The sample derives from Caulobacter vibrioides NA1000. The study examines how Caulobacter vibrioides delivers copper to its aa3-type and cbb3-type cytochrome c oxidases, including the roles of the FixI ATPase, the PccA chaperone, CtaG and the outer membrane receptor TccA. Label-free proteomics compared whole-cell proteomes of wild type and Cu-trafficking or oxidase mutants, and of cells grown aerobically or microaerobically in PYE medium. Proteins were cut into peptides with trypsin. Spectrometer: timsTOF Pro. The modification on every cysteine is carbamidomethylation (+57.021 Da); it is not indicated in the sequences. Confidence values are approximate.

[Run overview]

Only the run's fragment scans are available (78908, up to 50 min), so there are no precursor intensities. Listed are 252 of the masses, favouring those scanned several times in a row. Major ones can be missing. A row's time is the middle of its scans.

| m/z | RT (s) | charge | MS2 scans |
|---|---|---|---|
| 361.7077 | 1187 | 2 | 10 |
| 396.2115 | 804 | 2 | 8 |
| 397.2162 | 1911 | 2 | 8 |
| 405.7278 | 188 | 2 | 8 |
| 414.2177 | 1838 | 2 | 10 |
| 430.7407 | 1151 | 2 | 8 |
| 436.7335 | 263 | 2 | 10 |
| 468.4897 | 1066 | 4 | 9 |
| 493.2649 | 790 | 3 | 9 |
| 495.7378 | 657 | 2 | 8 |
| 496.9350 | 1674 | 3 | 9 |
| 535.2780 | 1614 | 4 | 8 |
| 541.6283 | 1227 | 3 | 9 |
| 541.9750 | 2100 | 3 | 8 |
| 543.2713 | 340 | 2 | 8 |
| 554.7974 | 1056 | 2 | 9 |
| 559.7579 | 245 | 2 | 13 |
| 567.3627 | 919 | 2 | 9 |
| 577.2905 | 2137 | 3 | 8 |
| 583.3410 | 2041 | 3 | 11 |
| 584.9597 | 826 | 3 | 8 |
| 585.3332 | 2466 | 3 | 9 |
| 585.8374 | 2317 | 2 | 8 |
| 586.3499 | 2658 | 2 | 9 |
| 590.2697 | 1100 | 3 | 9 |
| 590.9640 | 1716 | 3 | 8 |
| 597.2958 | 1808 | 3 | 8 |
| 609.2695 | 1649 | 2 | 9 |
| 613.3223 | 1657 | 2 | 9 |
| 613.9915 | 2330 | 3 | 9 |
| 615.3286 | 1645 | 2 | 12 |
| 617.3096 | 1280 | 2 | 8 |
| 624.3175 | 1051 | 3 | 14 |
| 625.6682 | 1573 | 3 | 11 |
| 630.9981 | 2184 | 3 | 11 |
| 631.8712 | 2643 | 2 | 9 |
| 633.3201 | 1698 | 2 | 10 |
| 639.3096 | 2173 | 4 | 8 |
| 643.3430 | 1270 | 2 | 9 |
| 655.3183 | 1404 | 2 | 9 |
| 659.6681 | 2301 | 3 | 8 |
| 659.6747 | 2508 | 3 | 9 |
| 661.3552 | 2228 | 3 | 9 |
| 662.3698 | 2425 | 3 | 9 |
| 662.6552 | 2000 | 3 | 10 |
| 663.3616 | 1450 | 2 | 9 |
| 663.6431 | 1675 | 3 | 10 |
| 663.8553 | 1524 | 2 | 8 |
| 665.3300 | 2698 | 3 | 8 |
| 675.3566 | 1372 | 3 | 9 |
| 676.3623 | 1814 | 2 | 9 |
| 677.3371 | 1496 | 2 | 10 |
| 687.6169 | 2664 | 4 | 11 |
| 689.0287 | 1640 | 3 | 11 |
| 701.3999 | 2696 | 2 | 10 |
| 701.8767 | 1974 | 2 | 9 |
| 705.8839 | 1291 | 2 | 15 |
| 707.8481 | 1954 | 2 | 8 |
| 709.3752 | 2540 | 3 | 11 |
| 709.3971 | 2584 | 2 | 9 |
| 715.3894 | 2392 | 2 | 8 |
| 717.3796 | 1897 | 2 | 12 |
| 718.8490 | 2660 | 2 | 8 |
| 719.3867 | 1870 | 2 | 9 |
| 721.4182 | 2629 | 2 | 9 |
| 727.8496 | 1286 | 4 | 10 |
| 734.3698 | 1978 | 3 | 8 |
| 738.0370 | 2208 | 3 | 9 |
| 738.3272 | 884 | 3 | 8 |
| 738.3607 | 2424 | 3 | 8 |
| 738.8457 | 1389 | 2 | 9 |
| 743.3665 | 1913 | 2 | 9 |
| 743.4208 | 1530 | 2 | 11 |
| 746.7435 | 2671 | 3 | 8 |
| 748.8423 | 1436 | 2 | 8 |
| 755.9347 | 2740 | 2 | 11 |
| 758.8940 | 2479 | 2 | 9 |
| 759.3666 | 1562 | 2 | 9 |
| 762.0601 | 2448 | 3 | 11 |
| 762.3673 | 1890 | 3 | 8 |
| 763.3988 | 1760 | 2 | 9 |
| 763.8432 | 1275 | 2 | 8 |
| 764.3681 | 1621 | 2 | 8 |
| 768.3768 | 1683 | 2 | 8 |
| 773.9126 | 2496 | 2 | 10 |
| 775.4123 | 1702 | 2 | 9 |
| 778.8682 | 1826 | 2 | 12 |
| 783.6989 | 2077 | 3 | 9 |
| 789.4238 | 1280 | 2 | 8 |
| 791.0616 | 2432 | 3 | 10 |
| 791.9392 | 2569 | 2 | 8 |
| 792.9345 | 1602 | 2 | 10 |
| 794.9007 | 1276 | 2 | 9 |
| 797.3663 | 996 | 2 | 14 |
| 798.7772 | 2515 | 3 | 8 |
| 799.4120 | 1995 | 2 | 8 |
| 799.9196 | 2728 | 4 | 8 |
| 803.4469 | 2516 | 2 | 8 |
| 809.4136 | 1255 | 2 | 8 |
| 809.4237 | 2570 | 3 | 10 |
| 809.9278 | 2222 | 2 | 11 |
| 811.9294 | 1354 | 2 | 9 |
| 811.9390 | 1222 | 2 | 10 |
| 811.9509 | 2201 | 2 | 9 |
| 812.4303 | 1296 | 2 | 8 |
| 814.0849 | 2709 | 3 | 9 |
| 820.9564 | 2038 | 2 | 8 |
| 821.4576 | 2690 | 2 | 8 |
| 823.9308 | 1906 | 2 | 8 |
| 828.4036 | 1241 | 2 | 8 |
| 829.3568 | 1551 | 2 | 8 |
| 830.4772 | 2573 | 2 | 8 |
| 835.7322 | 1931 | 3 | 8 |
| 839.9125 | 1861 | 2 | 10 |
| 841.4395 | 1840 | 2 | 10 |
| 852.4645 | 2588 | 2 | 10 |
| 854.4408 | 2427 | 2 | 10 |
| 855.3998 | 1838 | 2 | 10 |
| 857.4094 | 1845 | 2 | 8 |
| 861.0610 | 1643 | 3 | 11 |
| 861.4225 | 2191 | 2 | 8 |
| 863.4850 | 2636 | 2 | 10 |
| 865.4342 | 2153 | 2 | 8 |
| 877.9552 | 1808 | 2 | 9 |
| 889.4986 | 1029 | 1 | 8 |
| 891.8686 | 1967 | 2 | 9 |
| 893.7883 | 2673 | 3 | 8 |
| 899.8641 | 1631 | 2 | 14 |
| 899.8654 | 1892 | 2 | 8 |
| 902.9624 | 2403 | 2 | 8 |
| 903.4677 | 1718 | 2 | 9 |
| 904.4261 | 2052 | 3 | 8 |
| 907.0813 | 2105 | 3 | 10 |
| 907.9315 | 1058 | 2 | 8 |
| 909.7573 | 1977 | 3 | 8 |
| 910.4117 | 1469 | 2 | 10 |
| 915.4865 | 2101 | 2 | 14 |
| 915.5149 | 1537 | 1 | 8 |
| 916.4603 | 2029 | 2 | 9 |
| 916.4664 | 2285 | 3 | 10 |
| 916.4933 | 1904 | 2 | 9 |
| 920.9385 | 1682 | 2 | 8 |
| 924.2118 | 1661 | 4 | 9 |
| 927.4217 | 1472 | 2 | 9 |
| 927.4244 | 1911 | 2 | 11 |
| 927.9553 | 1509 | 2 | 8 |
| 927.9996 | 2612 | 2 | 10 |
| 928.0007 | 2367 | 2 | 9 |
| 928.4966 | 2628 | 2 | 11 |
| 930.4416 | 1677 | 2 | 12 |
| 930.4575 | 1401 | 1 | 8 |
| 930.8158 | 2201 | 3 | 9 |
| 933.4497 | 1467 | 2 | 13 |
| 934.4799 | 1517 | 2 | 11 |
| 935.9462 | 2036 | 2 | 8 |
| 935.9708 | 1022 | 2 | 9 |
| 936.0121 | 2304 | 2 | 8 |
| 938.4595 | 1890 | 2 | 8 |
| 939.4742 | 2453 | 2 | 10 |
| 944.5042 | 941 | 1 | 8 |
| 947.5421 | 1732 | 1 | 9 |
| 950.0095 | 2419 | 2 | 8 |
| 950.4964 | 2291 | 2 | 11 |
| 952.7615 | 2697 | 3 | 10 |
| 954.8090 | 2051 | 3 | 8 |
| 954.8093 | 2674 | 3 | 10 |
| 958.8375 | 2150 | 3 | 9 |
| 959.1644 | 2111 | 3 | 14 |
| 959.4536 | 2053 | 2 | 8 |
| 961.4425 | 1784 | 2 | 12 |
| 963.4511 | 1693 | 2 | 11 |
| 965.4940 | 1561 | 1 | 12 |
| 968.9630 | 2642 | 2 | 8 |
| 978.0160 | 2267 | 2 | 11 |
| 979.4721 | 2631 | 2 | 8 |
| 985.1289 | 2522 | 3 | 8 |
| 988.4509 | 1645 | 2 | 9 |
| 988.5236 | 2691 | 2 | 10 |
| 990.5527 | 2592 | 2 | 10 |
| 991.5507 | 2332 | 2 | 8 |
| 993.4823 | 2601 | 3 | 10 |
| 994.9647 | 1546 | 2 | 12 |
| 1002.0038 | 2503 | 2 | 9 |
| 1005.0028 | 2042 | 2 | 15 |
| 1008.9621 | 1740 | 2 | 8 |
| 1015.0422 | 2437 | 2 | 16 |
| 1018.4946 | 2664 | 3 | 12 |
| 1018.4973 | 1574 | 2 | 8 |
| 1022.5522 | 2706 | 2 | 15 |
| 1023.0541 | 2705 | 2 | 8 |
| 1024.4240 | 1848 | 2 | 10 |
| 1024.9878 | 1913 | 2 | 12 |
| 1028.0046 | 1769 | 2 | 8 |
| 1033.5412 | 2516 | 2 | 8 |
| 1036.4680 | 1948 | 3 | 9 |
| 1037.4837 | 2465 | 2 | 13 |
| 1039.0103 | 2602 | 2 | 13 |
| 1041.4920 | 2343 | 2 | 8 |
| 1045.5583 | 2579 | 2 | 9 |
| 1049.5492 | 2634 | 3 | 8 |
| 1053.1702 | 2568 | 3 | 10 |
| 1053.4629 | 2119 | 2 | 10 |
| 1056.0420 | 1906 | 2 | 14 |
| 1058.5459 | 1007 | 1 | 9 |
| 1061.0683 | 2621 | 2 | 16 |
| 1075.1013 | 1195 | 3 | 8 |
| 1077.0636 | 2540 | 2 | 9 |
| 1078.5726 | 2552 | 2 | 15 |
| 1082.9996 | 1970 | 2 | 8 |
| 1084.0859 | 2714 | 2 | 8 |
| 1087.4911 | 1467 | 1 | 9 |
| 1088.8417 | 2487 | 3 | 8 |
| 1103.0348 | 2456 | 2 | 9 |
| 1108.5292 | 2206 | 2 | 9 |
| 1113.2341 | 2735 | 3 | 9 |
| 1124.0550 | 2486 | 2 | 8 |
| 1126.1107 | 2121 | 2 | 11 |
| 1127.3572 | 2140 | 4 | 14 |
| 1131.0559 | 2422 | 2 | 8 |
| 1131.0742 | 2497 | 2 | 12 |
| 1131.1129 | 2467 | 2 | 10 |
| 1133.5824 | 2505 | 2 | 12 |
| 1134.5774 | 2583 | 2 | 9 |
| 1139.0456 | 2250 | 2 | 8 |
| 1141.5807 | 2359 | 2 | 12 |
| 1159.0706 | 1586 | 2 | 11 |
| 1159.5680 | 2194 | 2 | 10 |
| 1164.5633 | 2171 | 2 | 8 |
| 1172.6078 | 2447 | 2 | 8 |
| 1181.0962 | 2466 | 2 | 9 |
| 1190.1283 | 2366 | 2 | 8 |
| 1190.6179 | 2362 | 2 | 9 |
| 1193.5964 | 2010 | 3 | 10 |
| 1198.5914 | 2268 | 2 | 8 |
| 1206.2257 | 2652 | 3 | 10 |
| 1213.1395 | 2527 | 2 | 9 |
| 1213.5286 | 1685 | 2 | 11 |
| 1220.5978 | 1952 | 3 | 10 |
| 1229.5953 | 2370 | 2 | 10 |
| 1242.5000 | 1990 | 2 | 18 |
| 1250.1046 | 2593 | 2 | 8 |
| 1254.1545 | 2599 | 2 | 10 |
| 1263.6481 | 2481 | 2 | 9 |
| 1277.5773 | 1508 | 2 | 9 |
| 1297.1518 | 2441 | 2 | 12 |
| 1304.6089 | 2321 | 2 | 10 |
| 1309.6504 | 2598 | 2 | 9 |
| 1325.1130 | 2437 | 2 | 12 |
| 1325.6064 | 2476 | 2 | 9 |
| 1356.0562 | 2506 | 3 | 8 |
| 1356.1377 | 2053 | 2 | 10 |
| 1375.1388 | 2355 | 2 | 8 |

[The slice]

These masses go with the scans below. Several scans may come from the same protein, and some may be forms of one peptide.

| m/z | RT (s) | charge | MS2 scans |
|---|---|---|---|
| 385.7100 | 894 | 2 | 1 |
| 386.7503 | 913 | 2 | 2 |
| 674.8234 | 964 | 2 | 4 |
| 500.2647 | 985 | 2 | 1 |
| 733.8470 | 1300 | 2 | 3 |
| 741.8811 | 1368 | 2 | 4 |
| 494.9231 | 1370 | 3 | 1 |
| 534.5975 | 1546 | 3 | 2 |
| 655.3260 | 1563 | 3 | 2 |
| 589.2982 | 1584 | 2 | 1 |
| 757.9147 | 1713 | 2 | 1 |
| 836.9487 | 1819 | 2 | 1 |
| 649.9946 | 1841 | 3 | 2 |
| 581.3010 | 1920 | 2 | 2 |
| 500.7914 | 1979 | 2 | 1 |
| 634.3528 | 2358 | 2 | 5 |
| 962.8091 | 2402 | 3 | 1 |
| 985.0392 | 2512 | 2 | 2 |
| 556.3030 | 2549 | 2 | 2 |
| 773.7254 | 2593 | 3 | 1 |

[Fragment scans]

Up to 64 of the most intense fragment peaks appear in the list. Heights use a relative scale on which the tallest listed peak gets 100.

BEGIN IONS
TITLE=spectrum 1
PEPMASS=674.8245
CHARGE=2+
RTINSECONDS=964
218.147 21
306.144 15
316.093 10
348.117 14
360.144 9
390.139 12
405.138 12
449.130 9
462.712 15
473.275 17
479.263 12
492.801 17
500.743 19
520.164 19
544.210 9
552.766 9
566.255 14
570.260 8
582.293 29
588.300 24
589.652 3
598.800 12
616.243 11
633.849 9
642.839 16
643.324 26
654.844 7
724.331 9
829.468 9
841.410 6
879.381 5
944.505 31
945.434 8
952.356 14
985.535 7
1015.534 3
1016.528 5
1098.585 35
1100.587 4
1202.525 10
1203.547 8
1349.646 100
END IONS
Ranked matches: {"ADM[+15.9949]ADLKDSPAAK": 0.99}
Labelled peaks:
ion	m/z
y2	218.147
y5	473.275
y6	588.300
y8	829.468
y9	944.505
y10	1015.534
b4	405.138
b5	520.164
b11^2+	566.255
b12	1202.525
b3-H2O	316.093
internal-DM[+15.9949]AD	449.130

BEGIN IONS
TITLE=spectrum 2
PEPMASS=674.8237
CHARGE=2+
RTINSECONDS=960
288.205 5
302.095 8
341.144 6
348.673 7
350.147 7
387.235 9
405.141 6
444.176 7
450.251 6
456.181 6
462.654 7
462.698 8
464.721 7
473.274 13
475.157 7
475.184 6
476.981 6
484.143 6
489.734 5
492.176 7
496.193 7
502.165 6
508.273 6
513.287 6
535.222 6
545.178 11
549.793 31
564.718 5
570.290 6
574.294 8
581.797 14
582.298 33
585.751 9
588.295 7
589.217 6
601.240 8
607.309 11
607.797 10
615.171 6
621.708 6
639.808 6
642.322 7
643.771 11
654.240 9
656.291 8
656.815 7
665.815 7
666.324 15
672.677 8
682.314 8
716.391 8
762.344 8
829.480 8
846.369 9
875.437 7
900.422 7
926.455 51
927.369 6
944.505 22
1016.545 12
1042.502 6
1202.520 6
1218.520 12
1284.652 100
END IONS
The same precursor as scan 1 and at about the same time. The peaks in common include that scan's b4, b12, y5, y6, y8 and y9.
Ranked matches: {"ADM[+15.9949]ADLKDSPAAK": 0.99}
Labelled peaks:
ion	m/z
y5	473.274
y6	588.295
y7	716.391
y8	829.480
y9	944.505
y10^2+	508.273
y11^2+	581.797
b4	405.141
b12	1202.520
y6-H2O	570.290
y11-CH4SO^2+	549.793
b4-CH4SO	341.144
b5-H2O	502.165
precursor-H2O^2+	665.815
precursor-NH3^2+	666.324

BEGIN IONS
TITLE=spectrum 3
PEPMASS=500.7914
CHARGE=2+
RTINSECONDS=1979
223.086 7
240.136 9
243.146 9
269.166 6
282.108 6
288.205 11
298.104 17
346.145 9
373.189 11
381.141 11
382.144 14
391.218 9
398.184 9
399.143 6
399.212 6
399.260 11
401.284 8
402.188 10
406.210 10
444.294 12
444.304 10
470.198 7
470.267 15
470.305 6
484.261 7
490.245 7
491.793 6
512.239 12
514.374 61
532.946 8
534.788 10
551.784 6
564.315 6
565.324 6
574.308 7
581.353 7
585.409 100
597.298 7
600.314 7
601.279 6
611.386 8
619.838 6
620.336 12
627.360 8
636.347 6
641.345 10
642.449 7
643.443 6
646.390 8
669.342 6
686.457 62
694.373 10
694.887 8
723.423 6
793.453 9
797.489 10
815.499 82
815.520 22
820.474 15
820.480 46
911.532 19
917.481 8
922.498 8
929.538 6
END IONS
Ranked matches: {"ANETALLLR": 0.99}
Labelled peaks:
ion	m/z
y2	288.205
y3	401.284
y4	514.374
y5	585.409
y6	686.457
y7	815.499
y8	929.538
y7-H2O	797.489
y8-H2O	911.532
b3-NH3	298.104
b5-NH3	470.198
precursor-H2O^2+	491.793
internal-TALL	399.260
Apparently also in the isolation window: KFNINFGPQHPAAHGVLR/4 at m/z 501.52, with y4 444.294, y5 581.353, y7 723.423, y8 820.480

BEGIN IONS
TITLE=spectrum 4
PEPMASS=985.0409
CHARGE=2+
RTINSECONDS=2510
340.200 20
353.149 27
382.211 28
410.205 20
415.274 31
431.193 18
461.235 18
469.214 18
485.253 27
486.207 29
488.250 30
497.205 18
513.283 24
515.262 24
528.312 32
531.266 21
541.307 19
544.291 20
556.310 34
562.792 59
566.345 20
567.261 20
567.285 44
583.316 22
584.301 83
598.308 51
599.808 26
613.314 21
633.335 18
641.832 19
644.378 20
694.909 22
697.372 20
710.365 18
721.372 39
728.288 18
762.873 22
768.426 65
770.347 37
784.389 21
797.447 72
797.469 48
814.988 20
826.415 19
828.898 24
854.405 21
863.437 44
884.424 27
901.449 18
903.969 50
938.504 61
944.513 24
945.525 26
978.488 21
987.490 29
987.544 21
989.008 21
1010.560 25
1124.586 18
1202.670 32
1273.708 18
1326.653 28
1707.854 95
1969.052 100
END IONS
Ranked matches: {"VENGAIIASGLFPATNPVAK": 0.90}
Labelled peaks:
ion	m/z
y5	528.312
y8	797.447
y9	944.513
b6	584.301
b8	768.426
a6	556.310

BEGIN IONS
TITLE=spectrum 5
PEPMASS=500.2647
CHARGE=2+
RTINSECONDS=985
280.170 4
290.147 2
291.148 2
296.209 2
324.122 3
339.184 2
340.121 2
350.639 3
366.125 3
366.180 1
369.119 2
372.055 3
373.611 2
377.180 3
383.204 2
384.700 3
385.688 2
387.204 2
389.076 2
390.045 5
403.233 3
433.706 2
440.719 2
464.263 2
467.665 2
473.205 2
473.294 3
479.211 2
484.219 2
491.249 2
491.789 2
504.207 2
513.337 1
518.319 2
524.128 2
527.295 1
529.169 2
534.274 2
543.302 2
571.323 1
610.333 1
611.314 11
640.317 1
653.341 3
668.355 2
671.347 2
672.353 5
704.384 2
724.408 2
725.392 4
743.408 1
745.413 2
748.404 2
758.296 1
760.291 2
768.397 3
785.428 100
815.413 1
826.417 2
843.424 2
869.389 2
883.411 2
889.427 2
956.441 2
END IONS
Ranked matches: {"VDPERIDR": 0.80, "something else": 0.20}
Labelled peaks:
ion	m/z
y2	290.147
y3	403.233
y4^2+	280.170
y6	785.428
y5-NH3	671.347
y6-NH3	768.397
y6-NH3^2+	384.700
y7-NH3	883.411
internal-PER	383.204
internal-PERID	611.314

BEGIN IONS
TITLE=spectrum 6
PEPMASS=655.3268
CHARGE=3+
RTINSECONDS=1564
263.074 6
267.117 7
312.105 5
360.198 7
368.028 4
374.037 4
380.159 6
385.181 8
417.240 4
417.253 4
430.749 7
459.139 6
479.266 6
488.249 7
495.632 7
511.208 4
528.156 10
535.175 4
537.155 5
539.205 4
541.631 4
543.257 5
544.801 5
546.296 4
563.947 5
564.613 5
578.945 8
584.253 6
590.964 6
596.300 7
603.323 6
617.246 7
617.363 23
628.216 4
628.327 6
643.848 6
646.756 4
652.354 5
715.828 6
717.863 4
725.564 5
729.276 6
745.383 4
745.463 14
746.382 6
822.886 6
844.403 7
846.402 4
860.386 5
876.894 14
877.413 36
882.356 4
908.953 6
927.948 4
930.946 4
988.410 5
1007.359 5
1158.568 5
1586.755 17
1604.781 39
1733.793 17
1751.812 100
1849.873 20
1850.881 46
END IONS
Ranked matches: {"LVM[+15.9949]DGENTEVDKTVIER": 0.99}
Labelled peaks:
ion	m/z
y3	417.240
y5	617.363
y6	745.463
y7^2+	430.749
y9^2+	544.801
y11^2+	652.354
y13^2+	745.383
y14	1604.781
y15	1751.812
y16	1850.881
b3	360.198
y14-H2O	1586.755
y15-H2O	1733.793
b9-NH3	988.410
b13-H2O^2+	715.828

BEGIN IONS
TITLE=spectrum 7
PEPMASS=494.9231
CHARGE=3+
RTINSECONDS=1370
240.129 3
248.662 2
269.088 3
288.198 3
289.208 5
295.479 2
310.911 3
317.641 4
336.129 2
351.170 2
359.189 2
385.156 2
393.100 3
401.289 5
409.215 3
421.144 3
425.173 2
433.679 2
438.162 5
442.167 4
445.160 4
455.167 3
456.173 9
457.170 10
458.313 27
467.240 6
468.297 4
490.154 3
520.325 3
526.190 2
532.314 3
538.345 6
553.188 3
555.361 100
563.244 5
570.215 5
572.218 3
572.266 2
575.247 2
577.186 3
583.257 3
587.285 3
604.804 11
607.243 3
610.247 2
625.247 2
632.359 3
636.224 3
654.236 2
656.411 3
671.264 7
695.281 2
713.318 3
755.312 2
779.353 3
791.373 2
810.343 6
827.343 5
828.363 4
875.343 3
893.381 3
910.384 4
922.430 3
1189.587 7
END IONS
Ranked matches: {"EKPENDNTPGILR": 0.99}
Labelled peaks:
ion	m/z
y2	288.198
y3	401.289
y4	458.313
y5	555.361
y6	656.411
y11^3+	409.215
b6	713.318
b7	827.343
y5-NH3	538.345
y11-NH3^2+	604.804
b8-H2O	910.384
internal-PEND	456.173
internal-PENDN	570.215
internal-PENDNT	671.264

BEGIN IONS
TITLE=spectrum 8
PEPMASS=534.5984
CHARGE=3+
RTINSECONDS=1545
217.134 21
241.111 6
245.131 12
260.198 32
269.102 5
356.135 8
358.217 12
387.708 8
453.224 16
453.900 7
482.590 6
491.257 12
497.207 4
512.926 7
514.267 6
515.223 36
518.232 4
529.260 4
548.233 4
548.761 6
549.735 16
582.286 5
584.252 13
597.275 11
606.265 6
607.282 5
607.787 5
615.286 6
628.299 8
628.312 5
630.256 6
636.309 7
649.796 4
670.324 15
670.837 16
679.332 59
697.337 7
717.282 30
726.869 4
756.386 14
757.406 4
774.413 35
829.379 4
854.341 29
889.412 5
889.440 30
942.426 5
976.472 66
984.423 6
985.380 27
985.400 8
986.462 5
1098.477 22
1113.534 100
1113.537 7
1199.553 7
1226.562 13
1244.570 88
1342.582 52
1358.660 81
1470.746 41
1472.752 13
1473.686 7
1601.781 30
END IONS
Ranked matches: {"AEHLHM[+15.9949]LGHQDGLK": 0.30, "something else": 0.70}
Labelled peaks:
ion	m/z
y2	260.198
b8^2+	453.224
b12	1342.582
precursor	1601.781

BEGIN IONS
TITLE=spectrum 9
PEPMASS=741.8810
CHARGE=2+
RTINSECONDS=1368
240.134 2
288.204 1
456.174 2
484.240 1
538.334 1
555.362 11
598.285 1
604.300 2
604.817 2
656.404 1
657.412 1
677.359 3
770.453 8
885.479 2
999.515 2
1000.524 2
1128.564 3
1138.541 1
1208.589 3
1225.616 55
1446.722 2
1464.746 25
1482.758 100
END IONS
The same neutral mass as scan 7, in a different charge state and at about the same time. Shared peaks include scan 7's y2, y5 and y6.
Ranked matches: {"EKPENDNTPGILR": 0.99}
Labelled peaks:
ion	m/z
y2	288.204
y5	555.362
y6	656.404
y7	770.453
y8	885.479
y9	999.515
y10	1128.564
y11	1225.616
y12^2+	677.359
b4	484.240
b5	598.285
y5-NH3	538.334
y11-NH3	1208.589
y11-H2O^2+	604.300
b2-H2O	240.134
precursor	1482.758
internal-PEND	456.174

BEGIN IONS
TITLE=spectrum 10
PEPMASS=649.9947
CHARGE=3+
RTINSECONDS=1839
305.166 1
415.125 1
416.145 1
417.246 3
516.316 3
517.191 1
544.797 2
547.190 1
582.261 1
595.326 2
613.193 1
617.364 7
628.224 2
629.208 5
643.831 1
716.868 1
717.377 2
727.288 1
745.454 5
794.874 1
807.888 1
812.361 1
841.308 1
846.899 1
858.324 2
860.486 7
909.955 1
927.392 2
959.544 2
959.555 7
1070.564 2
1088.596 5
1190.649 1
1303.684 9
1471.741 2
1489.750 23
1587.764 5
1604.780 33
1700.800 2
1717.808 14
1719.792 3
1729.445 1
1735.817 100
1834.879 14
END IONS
Against scan 6, this peptide measures about 16.00 Da lighter. The peaks in common include scan 6's y3, y5, y6, y9^2+ and y14. Moved by the same mass: that scan's y15 to 1735.817, y16 to 1834.879.
Ranked matches: {"LVMDGENTEVDKTVIER": 0.99}
Labelled peaks:
ion	m/z
y3	417.246
y4	516.316
y5	617.364
y6	745.454
y7	860.486
y8	959.555
y9	1088.596
y9^2+	544.797
y10^2+	595.326
y11	1303.684
y12^2+	716.868
y13	1489.750
y14	1604.780
y15	1735.817
y16	1834.879
y11-NH3^2+	643.831
y13-H2O	1471.741
y14-NH3	1587.764
y15-H2O	1717.808
internal-DGEN	416.145

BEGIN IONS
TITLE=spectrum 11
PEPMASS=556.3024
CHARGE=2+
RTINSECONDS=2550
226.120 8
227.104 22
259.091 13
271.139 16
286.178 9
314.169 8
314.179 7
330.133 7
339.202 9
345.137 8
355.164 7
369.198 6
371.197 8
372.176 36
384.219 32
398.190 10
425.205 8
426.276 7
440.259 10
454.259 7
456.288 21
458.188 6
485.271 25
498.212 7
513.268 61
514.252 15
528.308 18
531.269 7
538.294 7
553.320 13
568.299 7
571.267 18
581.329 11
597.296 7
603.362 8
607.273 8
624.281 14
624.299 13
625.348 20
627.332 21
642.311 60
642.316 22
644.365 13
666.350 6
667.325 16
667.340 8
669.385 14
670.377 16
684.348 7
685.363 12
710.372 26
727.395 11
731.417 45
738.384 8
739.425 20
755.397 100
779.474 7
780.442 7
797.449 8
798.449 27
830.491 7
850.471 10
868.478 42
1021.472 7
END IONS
Ranked matches: {"AQALEELLQP": 0.99}
Labelled peaks:
ion	m/z
b3	271.139
b4	384.219
b5	513.268
b6	642.311
b7	755.397
b8	868.478
y2-H2O	226.120
y2-NH3	227.104
y3-H2O	339.202
y5-H2O	581.329
y6-H2O	710.372
b6-H2O	624.299
b8-H2O	850.471
a5	485.271
a7	727.395
internal-ALE	314.169
internal-LEE	372.176

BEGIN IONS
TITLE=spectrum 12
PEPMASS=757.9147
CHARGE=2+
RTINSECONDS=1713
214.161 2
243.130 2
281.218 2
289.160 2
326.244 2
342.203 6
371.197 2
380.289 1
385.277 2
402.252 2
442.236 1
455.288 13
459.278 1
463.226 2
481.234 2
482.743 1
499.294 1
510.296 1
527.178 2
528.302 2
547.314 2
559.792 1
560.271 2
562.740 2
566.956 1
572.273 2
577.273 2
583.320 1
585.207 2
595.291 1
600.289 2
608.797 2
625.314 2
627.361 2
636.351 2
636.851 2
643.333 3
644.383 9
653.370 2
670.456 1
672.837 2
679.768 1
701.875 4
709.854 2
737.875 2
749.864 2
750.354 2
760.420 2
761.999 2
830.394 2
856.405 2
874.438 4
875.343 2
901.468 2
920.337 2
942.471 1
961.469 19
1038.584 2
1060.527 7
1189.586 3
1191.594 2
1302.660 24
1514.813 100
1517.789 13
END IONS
Ranked matches: {"IVIEVSDDGKGINR": 0.99}
Labelled peaks:
ion	m/z
y2	289.160
y3	402.252
y6	644.383
y8	874.438
y9	961.469
y9^2+	481.234
y10	1060.527
y11	1189.586
y11^2+	595.291
y12	1302.660
b3	326.244
b4	455.288
y4-NH3	442.236
y6-NH3	627.361
y7-H2O^2+	371.197
y12-NH3^2+	643.333
precursor	1514.813
internal-VIE	342.203

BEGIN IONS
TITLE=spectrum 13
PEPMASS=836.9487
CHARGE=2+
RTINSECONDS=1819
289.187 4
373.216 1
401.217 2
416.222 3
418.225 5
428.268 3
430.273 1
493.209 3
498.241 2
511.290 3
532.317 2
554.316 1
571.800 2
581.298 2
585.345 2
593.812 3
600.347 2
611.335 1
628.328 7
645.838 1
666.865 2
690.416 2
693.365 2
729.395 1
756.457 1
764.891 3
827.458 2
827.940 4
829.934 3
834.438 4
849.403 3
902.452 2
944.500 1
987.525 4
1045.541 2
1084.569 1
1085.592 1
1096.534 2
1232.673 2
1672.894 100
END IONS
Ranked matches: {"KGSAGNLTGDQLLEAAK": 0.90}
Labelled peaks:
ion	m/z
y3	289.187
y4	418.225
y9	944.500
y10	1045.541
b5	401.217
b8	729.395
b12^2+	571.800
b13^2+	628.328
b6-NH3	498.241
a5	373.216
precursor-H2O^2+	827.940

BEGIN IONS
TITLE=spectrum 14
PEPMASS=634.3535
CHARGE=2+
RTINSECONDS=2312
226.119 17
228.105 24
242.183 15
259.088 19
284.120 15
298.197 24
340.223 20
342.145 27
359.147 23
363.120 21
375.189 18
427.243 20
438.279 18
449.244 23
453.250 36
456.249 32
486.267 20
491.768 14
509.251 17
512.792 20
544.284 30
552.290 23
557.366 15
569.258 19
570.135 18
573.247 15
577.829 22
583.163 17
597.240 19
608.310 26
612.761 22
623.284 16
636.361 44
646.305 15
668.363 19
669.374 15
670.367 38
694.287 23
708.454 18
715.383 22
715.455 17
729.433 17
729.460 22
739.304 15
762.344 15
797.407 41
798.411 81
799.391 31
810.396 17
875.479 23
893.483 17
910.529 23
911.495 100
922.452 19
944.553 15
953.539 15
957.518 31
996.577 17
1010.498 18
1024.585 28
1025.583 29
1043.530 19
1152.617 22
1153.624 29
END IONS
Relative to scan 11, the neutral mass is about 156.10 Da heavier. Moved by the same mass: scan 11's b3 to 427.243 (b4 here), b5 to 669.374 (b6 here), b6 to 798.411 (b7 here), b7 to 911.495 (b8 here), b8 to 1024.585 (b9 here).
Ranked matches: {"RAQALEELLQP": 0.98}
Labelled peaks:
ion	m/z
b4	427.243
b6	669.374
b7	798.411
b8	911.495
b8^2+	456.249
b9	1024.585
b9^2+	512.792
b10	1152.617
y2-H2O	226.119
b8-H2O	893.483
a9	996.577
b9 isotope	1025.583
b10 isotope	1153.624

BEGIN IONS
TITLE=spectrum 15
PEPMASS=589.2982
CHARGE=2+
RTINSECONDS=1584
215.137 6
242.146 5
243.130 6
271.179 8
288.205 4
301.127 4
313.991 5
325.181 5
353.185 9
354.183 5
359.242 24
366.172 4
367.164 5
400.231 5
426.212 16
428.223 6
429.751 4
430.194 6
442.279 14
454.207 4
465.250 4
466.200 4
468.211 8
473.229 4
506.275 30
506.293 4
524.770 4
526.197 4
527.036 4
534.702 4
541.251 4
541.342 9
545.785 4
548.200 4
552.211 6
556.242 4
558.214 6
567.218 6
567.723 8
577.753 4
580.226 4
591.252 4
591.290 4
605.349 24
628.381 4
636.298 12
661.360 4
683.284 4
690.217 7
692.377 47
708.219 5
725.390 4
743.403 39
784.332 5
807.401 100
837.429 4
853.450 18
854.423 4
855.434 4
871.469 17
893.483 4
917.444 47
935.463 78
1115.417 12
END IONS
Ranked matches: {"EIQDSVM[+15.9949]AIR": 0.99}
Labelled peaks:
ion	m/z
y2	288.205
y3	359.242
y4	506.275
y5	605.349
y6	692.377
y7	807.401
y8	935.463
y9^2+	524.770
b2	243.130
y2-NH3	271.179
y4-CH4SO	442.279
y6-CH4SO	628.381
y7-CH4SO	743.403
y8-CH4SO	871.469
y8-H2O	917.444
b3-H2O	353.185
b4-H2O	468.211
a2	215.137
internal-QDSV	430.194

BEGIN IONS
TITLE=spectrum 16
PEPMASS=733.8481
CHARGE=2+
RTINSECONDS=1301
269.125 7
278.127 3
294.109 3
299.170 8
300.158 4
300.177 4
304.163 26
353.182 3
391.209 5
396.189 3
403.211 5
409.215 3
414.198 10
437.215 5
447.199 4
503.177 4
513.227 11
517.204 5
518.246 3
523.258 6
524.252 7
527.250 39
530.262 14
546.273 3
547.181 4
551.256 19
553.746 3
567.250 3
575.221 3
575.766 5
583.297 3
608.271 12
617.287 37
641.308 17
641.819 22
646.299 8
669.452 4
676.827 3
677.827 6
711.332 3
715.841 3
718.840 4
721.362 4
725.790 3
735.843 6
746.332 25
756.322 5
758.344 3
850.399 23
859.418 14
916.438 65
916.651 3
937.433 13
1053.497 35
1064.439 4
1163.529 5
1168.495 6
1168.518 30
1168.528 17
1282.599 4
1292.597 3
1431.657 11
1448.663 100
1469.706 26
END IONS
Ranked matches: {"NAIDHGLESPEER": 0.99}
Labelled peaks:
ion	m/z
y2	304.163
y4	530.262
y5	617.287
y6	746.332
y7	859.418
y8	916.438
y9	1053.497
y9^2+	527.250
y10	1168.518
y11^2+	641.308
y12^2+	676.827
b3	299.170
b4	414.198
b5	551.256
b6	608.271
b7	721.362
b8	850.399
b9	937.433
b11	1163.529
y4-NH3	513.227
y9-H2O^2+	518.246
y10-H2O^2+	575.766
b4-H2O	396.189
a5	523.258
internal-AIDH	437.215

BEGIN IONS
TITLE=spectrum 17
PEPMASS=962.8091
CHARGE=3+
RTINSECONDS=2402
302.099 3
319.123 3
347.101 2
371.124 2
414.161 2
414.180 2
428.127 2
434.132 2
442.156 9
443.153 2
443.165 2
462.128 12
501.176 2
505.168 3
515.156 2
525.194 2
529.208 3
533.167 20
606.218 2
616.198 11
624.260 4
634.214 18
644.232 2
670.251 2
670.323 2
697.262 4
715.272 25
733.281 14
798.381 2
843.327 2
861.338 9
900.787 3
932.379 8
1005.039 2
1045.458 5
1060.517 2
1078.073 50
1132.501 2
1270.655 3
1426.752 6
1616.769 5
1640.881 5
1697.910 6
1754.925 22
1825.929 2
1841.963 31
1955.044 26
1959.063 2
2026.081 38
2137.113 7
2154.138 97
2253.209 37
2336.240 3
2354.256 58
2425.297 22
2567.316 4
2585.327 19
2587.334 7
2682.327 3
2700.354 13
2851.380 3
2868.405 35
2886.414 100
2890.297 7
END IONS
Ranked matches: {"DADCATVQALSGGTIRPIYVQSCYLK": 0.99}
Labelled peaks:
ion	m/z
y5	670.323
y6	798.381
y8	1060.517
y10	1270.655
y11	1426.752
y13	1640.881
y14	1697.910
y15	1754.925
y16	1841.963
y17	1955.044
y18	2026.081
y19	2154.138
y20	2253.209
y21	2354.256
y22	2425.297
y23	2585.327
y24	2700.354
y24^3+	900.787
b3	302.099
b4	462.128
b5	533.167
b6	634.214
b7	733.281
b8	861.338
b9	932.379
b10	1045.458
b11	1132.501
b16	1616.769
y18-NH3^2+	1005.039
y19-NH3	2137.113
y21-H2O	2336.240
y23-H2O	2567.316
y24-H2O	2682.327
b5-H2O	515.156
b6-H2O	616.198
b7-H2O	715.272
b8-H2O	843.327
a4	434.132
a5	505.168
a6	606.218
precursor	2886.414
internal-ADC	347.101

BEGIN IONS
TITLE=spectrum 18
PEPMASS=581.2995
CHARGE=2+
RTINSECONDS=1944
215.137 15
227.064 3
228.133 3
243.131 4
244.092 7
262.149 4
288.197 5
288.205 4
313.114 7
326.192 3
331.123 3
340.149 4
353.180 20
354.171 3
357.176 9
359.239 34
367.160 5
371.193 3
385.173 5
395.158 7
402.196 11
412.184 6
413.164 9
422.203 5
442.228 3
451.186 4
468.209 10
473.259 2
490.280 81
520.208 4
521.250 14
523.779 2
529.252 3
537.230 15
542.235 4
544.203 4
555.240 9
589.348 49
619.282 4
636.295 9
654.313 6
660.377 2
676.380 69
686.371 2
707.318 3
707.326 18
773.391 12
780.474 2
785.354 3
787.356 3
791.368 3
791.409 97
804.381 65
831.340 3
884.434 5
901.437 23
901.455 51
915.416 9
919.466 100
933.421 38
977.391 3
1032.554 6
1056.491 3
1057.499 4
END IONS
Relative to scan 15, this peptide measures about 16.00 Da lighter. Shared peaks include scan 15's b2, y2 and y3. Shifted by that mass: scan 15's y4 to 490.280, y5 to 589.348, y6 to 676.380, y7 to 791.409, y8 to 919.466.
Ranked matches: {"EIQDSVMAIR": 0.99}
Labelled peaks:
ion	m/z
y2	288.205
y3	359.239
y4	490.280
y5	589.348
y6	676.380
y7	791.409
y8	919.466
y9	1032.554
b2	243.131
b3	371.193
y4-NH3	473.259
y7-H2O	773.391
y8-H2O	901.455
b3-H2O	353.180
b4-H2O	468.209
b5-H2O	555.240
b6-H2O	654.313
b7-H2O	785.354
a2	215.137
internal-QD	244.092
internal-QDS-H2O	313.114
internal-QDS	331.123
Apparently also in the isolation window: NIEPWCVSR/2 at m/z 580.78, with b2 228.133, y2 262.149, b3 357.176, y4 521.250, y5 707.326, y6 804.381, y7 933.421

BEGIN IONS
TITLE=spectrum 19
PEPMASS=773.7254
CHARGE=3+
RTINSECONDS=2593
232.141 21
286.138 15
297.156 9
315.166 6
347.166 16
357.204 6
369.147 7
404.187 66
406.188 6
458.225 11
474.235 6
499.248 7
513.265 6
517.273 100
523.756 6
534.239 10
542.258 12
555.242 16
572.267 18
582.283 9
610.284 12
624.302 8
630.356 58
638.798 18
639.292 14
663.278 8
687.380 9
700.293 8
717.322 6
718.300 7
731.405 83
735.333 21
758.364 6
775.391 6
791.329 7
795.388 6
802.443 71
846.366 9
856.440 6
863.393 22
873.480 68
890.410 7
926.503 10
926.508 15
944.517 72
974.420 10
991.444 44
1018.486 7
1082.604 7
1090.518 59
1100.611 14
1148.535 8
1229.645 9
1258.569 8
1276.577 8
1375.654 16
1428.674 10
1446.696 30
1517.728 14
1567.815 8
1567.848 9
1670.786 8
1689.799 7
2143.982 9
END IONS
Ranked matches: {"SLEQNYQQVEGVAAATILGDGR": 0.99}
Labelled peaks:
ion	m/z
y2	232.141
y3	347.166
y4	404.187
y5	517.273
y6	630.356
y7	731.405
y8	802.443
y9	873.480
y10	944.517
y12	1100.611
y13	1229.645
b4	458.225
b5	572.267
b6	735.333
b7	863.393
b8	991.444
b9	1090.518
b11	1276.577
b12	1375.654
b13	1446.696
b14	1517.728
b16	1689.799
y7-H2O^2+	357.204
y9-NH3	856.440
y10-H2O	926.508
y12-H2O	1082.604
y16-NH3	1567.815
b5-NH3	555.242
b6-H2O	717.322
b6-NH3	718.300
b7-NH3	846.366
b8-NH3	974.420
b11-H2O	1258.569
b13-H2O	1428.674
internal-VEG	286.138
internal-AAAT	315.166

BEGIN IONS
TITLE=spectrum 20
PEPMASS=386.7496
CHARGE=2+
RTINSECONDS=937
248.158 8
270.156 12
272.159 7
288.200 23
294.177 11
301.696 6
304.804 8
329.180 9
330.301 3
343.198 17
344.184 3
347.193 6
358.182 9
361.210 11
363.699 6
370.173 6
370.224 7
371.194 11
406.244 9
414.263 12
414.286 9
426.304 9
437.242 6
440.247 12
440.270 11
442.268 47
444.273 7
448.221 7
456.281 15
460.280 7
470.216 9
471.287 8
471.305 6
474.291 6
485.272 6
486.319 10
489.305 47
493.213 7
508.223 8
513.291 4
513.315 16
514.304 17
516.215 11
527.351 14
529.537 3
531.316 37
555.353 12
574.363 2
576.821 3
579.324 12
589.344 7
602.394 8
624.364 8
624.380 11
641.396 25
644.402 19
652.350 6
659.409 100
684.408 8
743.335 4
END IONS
Ranked matches: no reliable match

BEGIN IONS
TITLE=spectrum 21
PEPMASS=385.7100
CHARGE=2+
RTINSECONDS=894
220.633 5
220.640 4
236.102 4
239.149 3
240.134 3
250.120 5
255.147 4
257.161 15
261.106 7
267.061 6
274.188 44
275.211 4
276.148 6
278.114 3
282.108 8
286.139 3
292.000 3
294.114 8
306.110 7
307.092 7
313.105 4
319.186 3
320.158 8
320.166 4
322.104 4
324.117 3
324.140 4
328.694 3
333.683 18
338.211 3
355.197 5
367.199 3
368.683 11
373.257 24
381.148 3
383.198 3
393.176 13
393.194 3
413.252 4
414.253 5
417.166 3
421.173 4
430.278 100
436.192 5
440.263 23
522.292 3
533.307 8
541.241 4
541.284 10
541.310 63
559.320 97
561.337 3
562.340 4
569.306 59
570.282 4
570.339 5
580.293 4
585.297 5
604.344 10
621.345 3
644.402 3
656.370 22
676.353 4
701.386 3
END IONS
Ranked matches: {"NPEGVVR": 0.99}
Labelled peaks:
ion	m/z
y2	274.188
y3	373.257
y4	430.278
y5	559.320
y6	656.370
y6^2+	328.694
y2-NH3	257.161
y4-NH3	413.252
y5-H2O	541.310
b3-NH3	324.117
internal-EGV	286.139

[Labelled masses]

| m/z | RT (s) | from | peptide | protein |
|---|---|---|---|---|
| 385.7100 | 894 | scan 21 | NPEGVVR | cheAI |
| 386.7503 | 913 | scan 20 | unassigned | - |
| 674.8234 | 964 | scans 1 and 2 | ADM[+15.9949]ADLKDSPAAK | Lysozyme inhibitor LprI-like N-terminal domain-containing protein (A0A0H3CBD6) |
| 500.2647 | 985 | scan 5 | VDPERIDR (uncertain) | cheAI, if the peptide is right |
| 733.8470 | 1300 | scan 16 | NAIDHGLESPEER | cheAI |
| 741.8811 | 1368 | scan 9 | EKPENDNTPGILR | Lysozyme inhibitor LprI-like N-terminal domain-containing protein (A0A0H3CBD6) |
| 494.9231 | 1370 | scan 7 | EKPENDNTPGILR | Lysozyme inhibitor LprI-like N-terminal domain-containing protein (A0A0H3CBD6) |
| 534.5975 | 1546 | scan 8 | AEHLHM[+15.9949]LGHQDGLK (only a guess) | ccmA, if the peptide is right |
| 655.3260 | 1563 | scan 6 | LVM[+15.9949]DGENTEVDKTVIER | cheAI |
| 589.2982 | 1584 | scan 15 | EIQDSVM[+15.9949]AIR | cheAI |
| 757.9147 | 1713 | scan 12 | IVIEVSDDGKGINR | cheAI |
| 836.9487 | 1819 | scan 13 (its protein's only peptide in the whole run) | KGSAGNLTGDQLLEAAK | JmjC domain-containing protein (A0A0H3CBW1) (rests on one peptide) |
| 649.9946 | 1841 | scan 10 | LVMDGENTEVDKTVIER | cheAI |
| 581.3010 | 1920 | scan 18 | EIQDSVMAIR | cheAI |
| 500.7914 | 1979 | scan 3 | ANETALLLR | cheAI |
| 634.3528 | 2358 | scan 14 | RAQALEELLQP | Lysozyme inhibitor LprI-like N-terminal domain-containing protein (A0A0H3CBD6) |
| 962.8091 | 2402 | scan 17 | DADCATVQALSGGTIRPIYVQSCYLK | Lysozyme inhibitor LprI-like N-terminal domain-containing protein (A0A0H3CBD6) |
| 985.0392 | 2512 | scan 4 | VENGAIIASGLFPATNPVAK | TonB-dependent outer membrane receptor (A0A0H3C8R7) |
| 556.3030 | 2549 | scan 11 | AQALEELLQP | Lysozyme inhibitor LprI-like N-terminal domain-containing protein (A0A0H3CBD6) |
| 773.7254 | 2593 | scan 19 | SLEQNYQQVEGVAAATILGDGR | cheAI |

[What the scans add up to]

- Scans 1, 2, 7, 9, 11, 14 and 17: 5 peptides of Lysozyme inhibitor LprI-like N-terminal domain-containing protein (CCNA_03089, A0A0H3CBD6). These scans cover residues 39-51, 70-82, 97-122 and 127-137 of its 137 residues.
- Scans 3, 6, 10, 12, 15, 16, 18, 19 and 21: 7 peptides of Chemotaxis protein CheA (cheAI, A0A0H3C5E9). These scans cover residues 206-214, 414-423, 451-467, 478-490, 496-502, 512-525 and 709-730 of its 762 residues. Scan 5 may belong here too.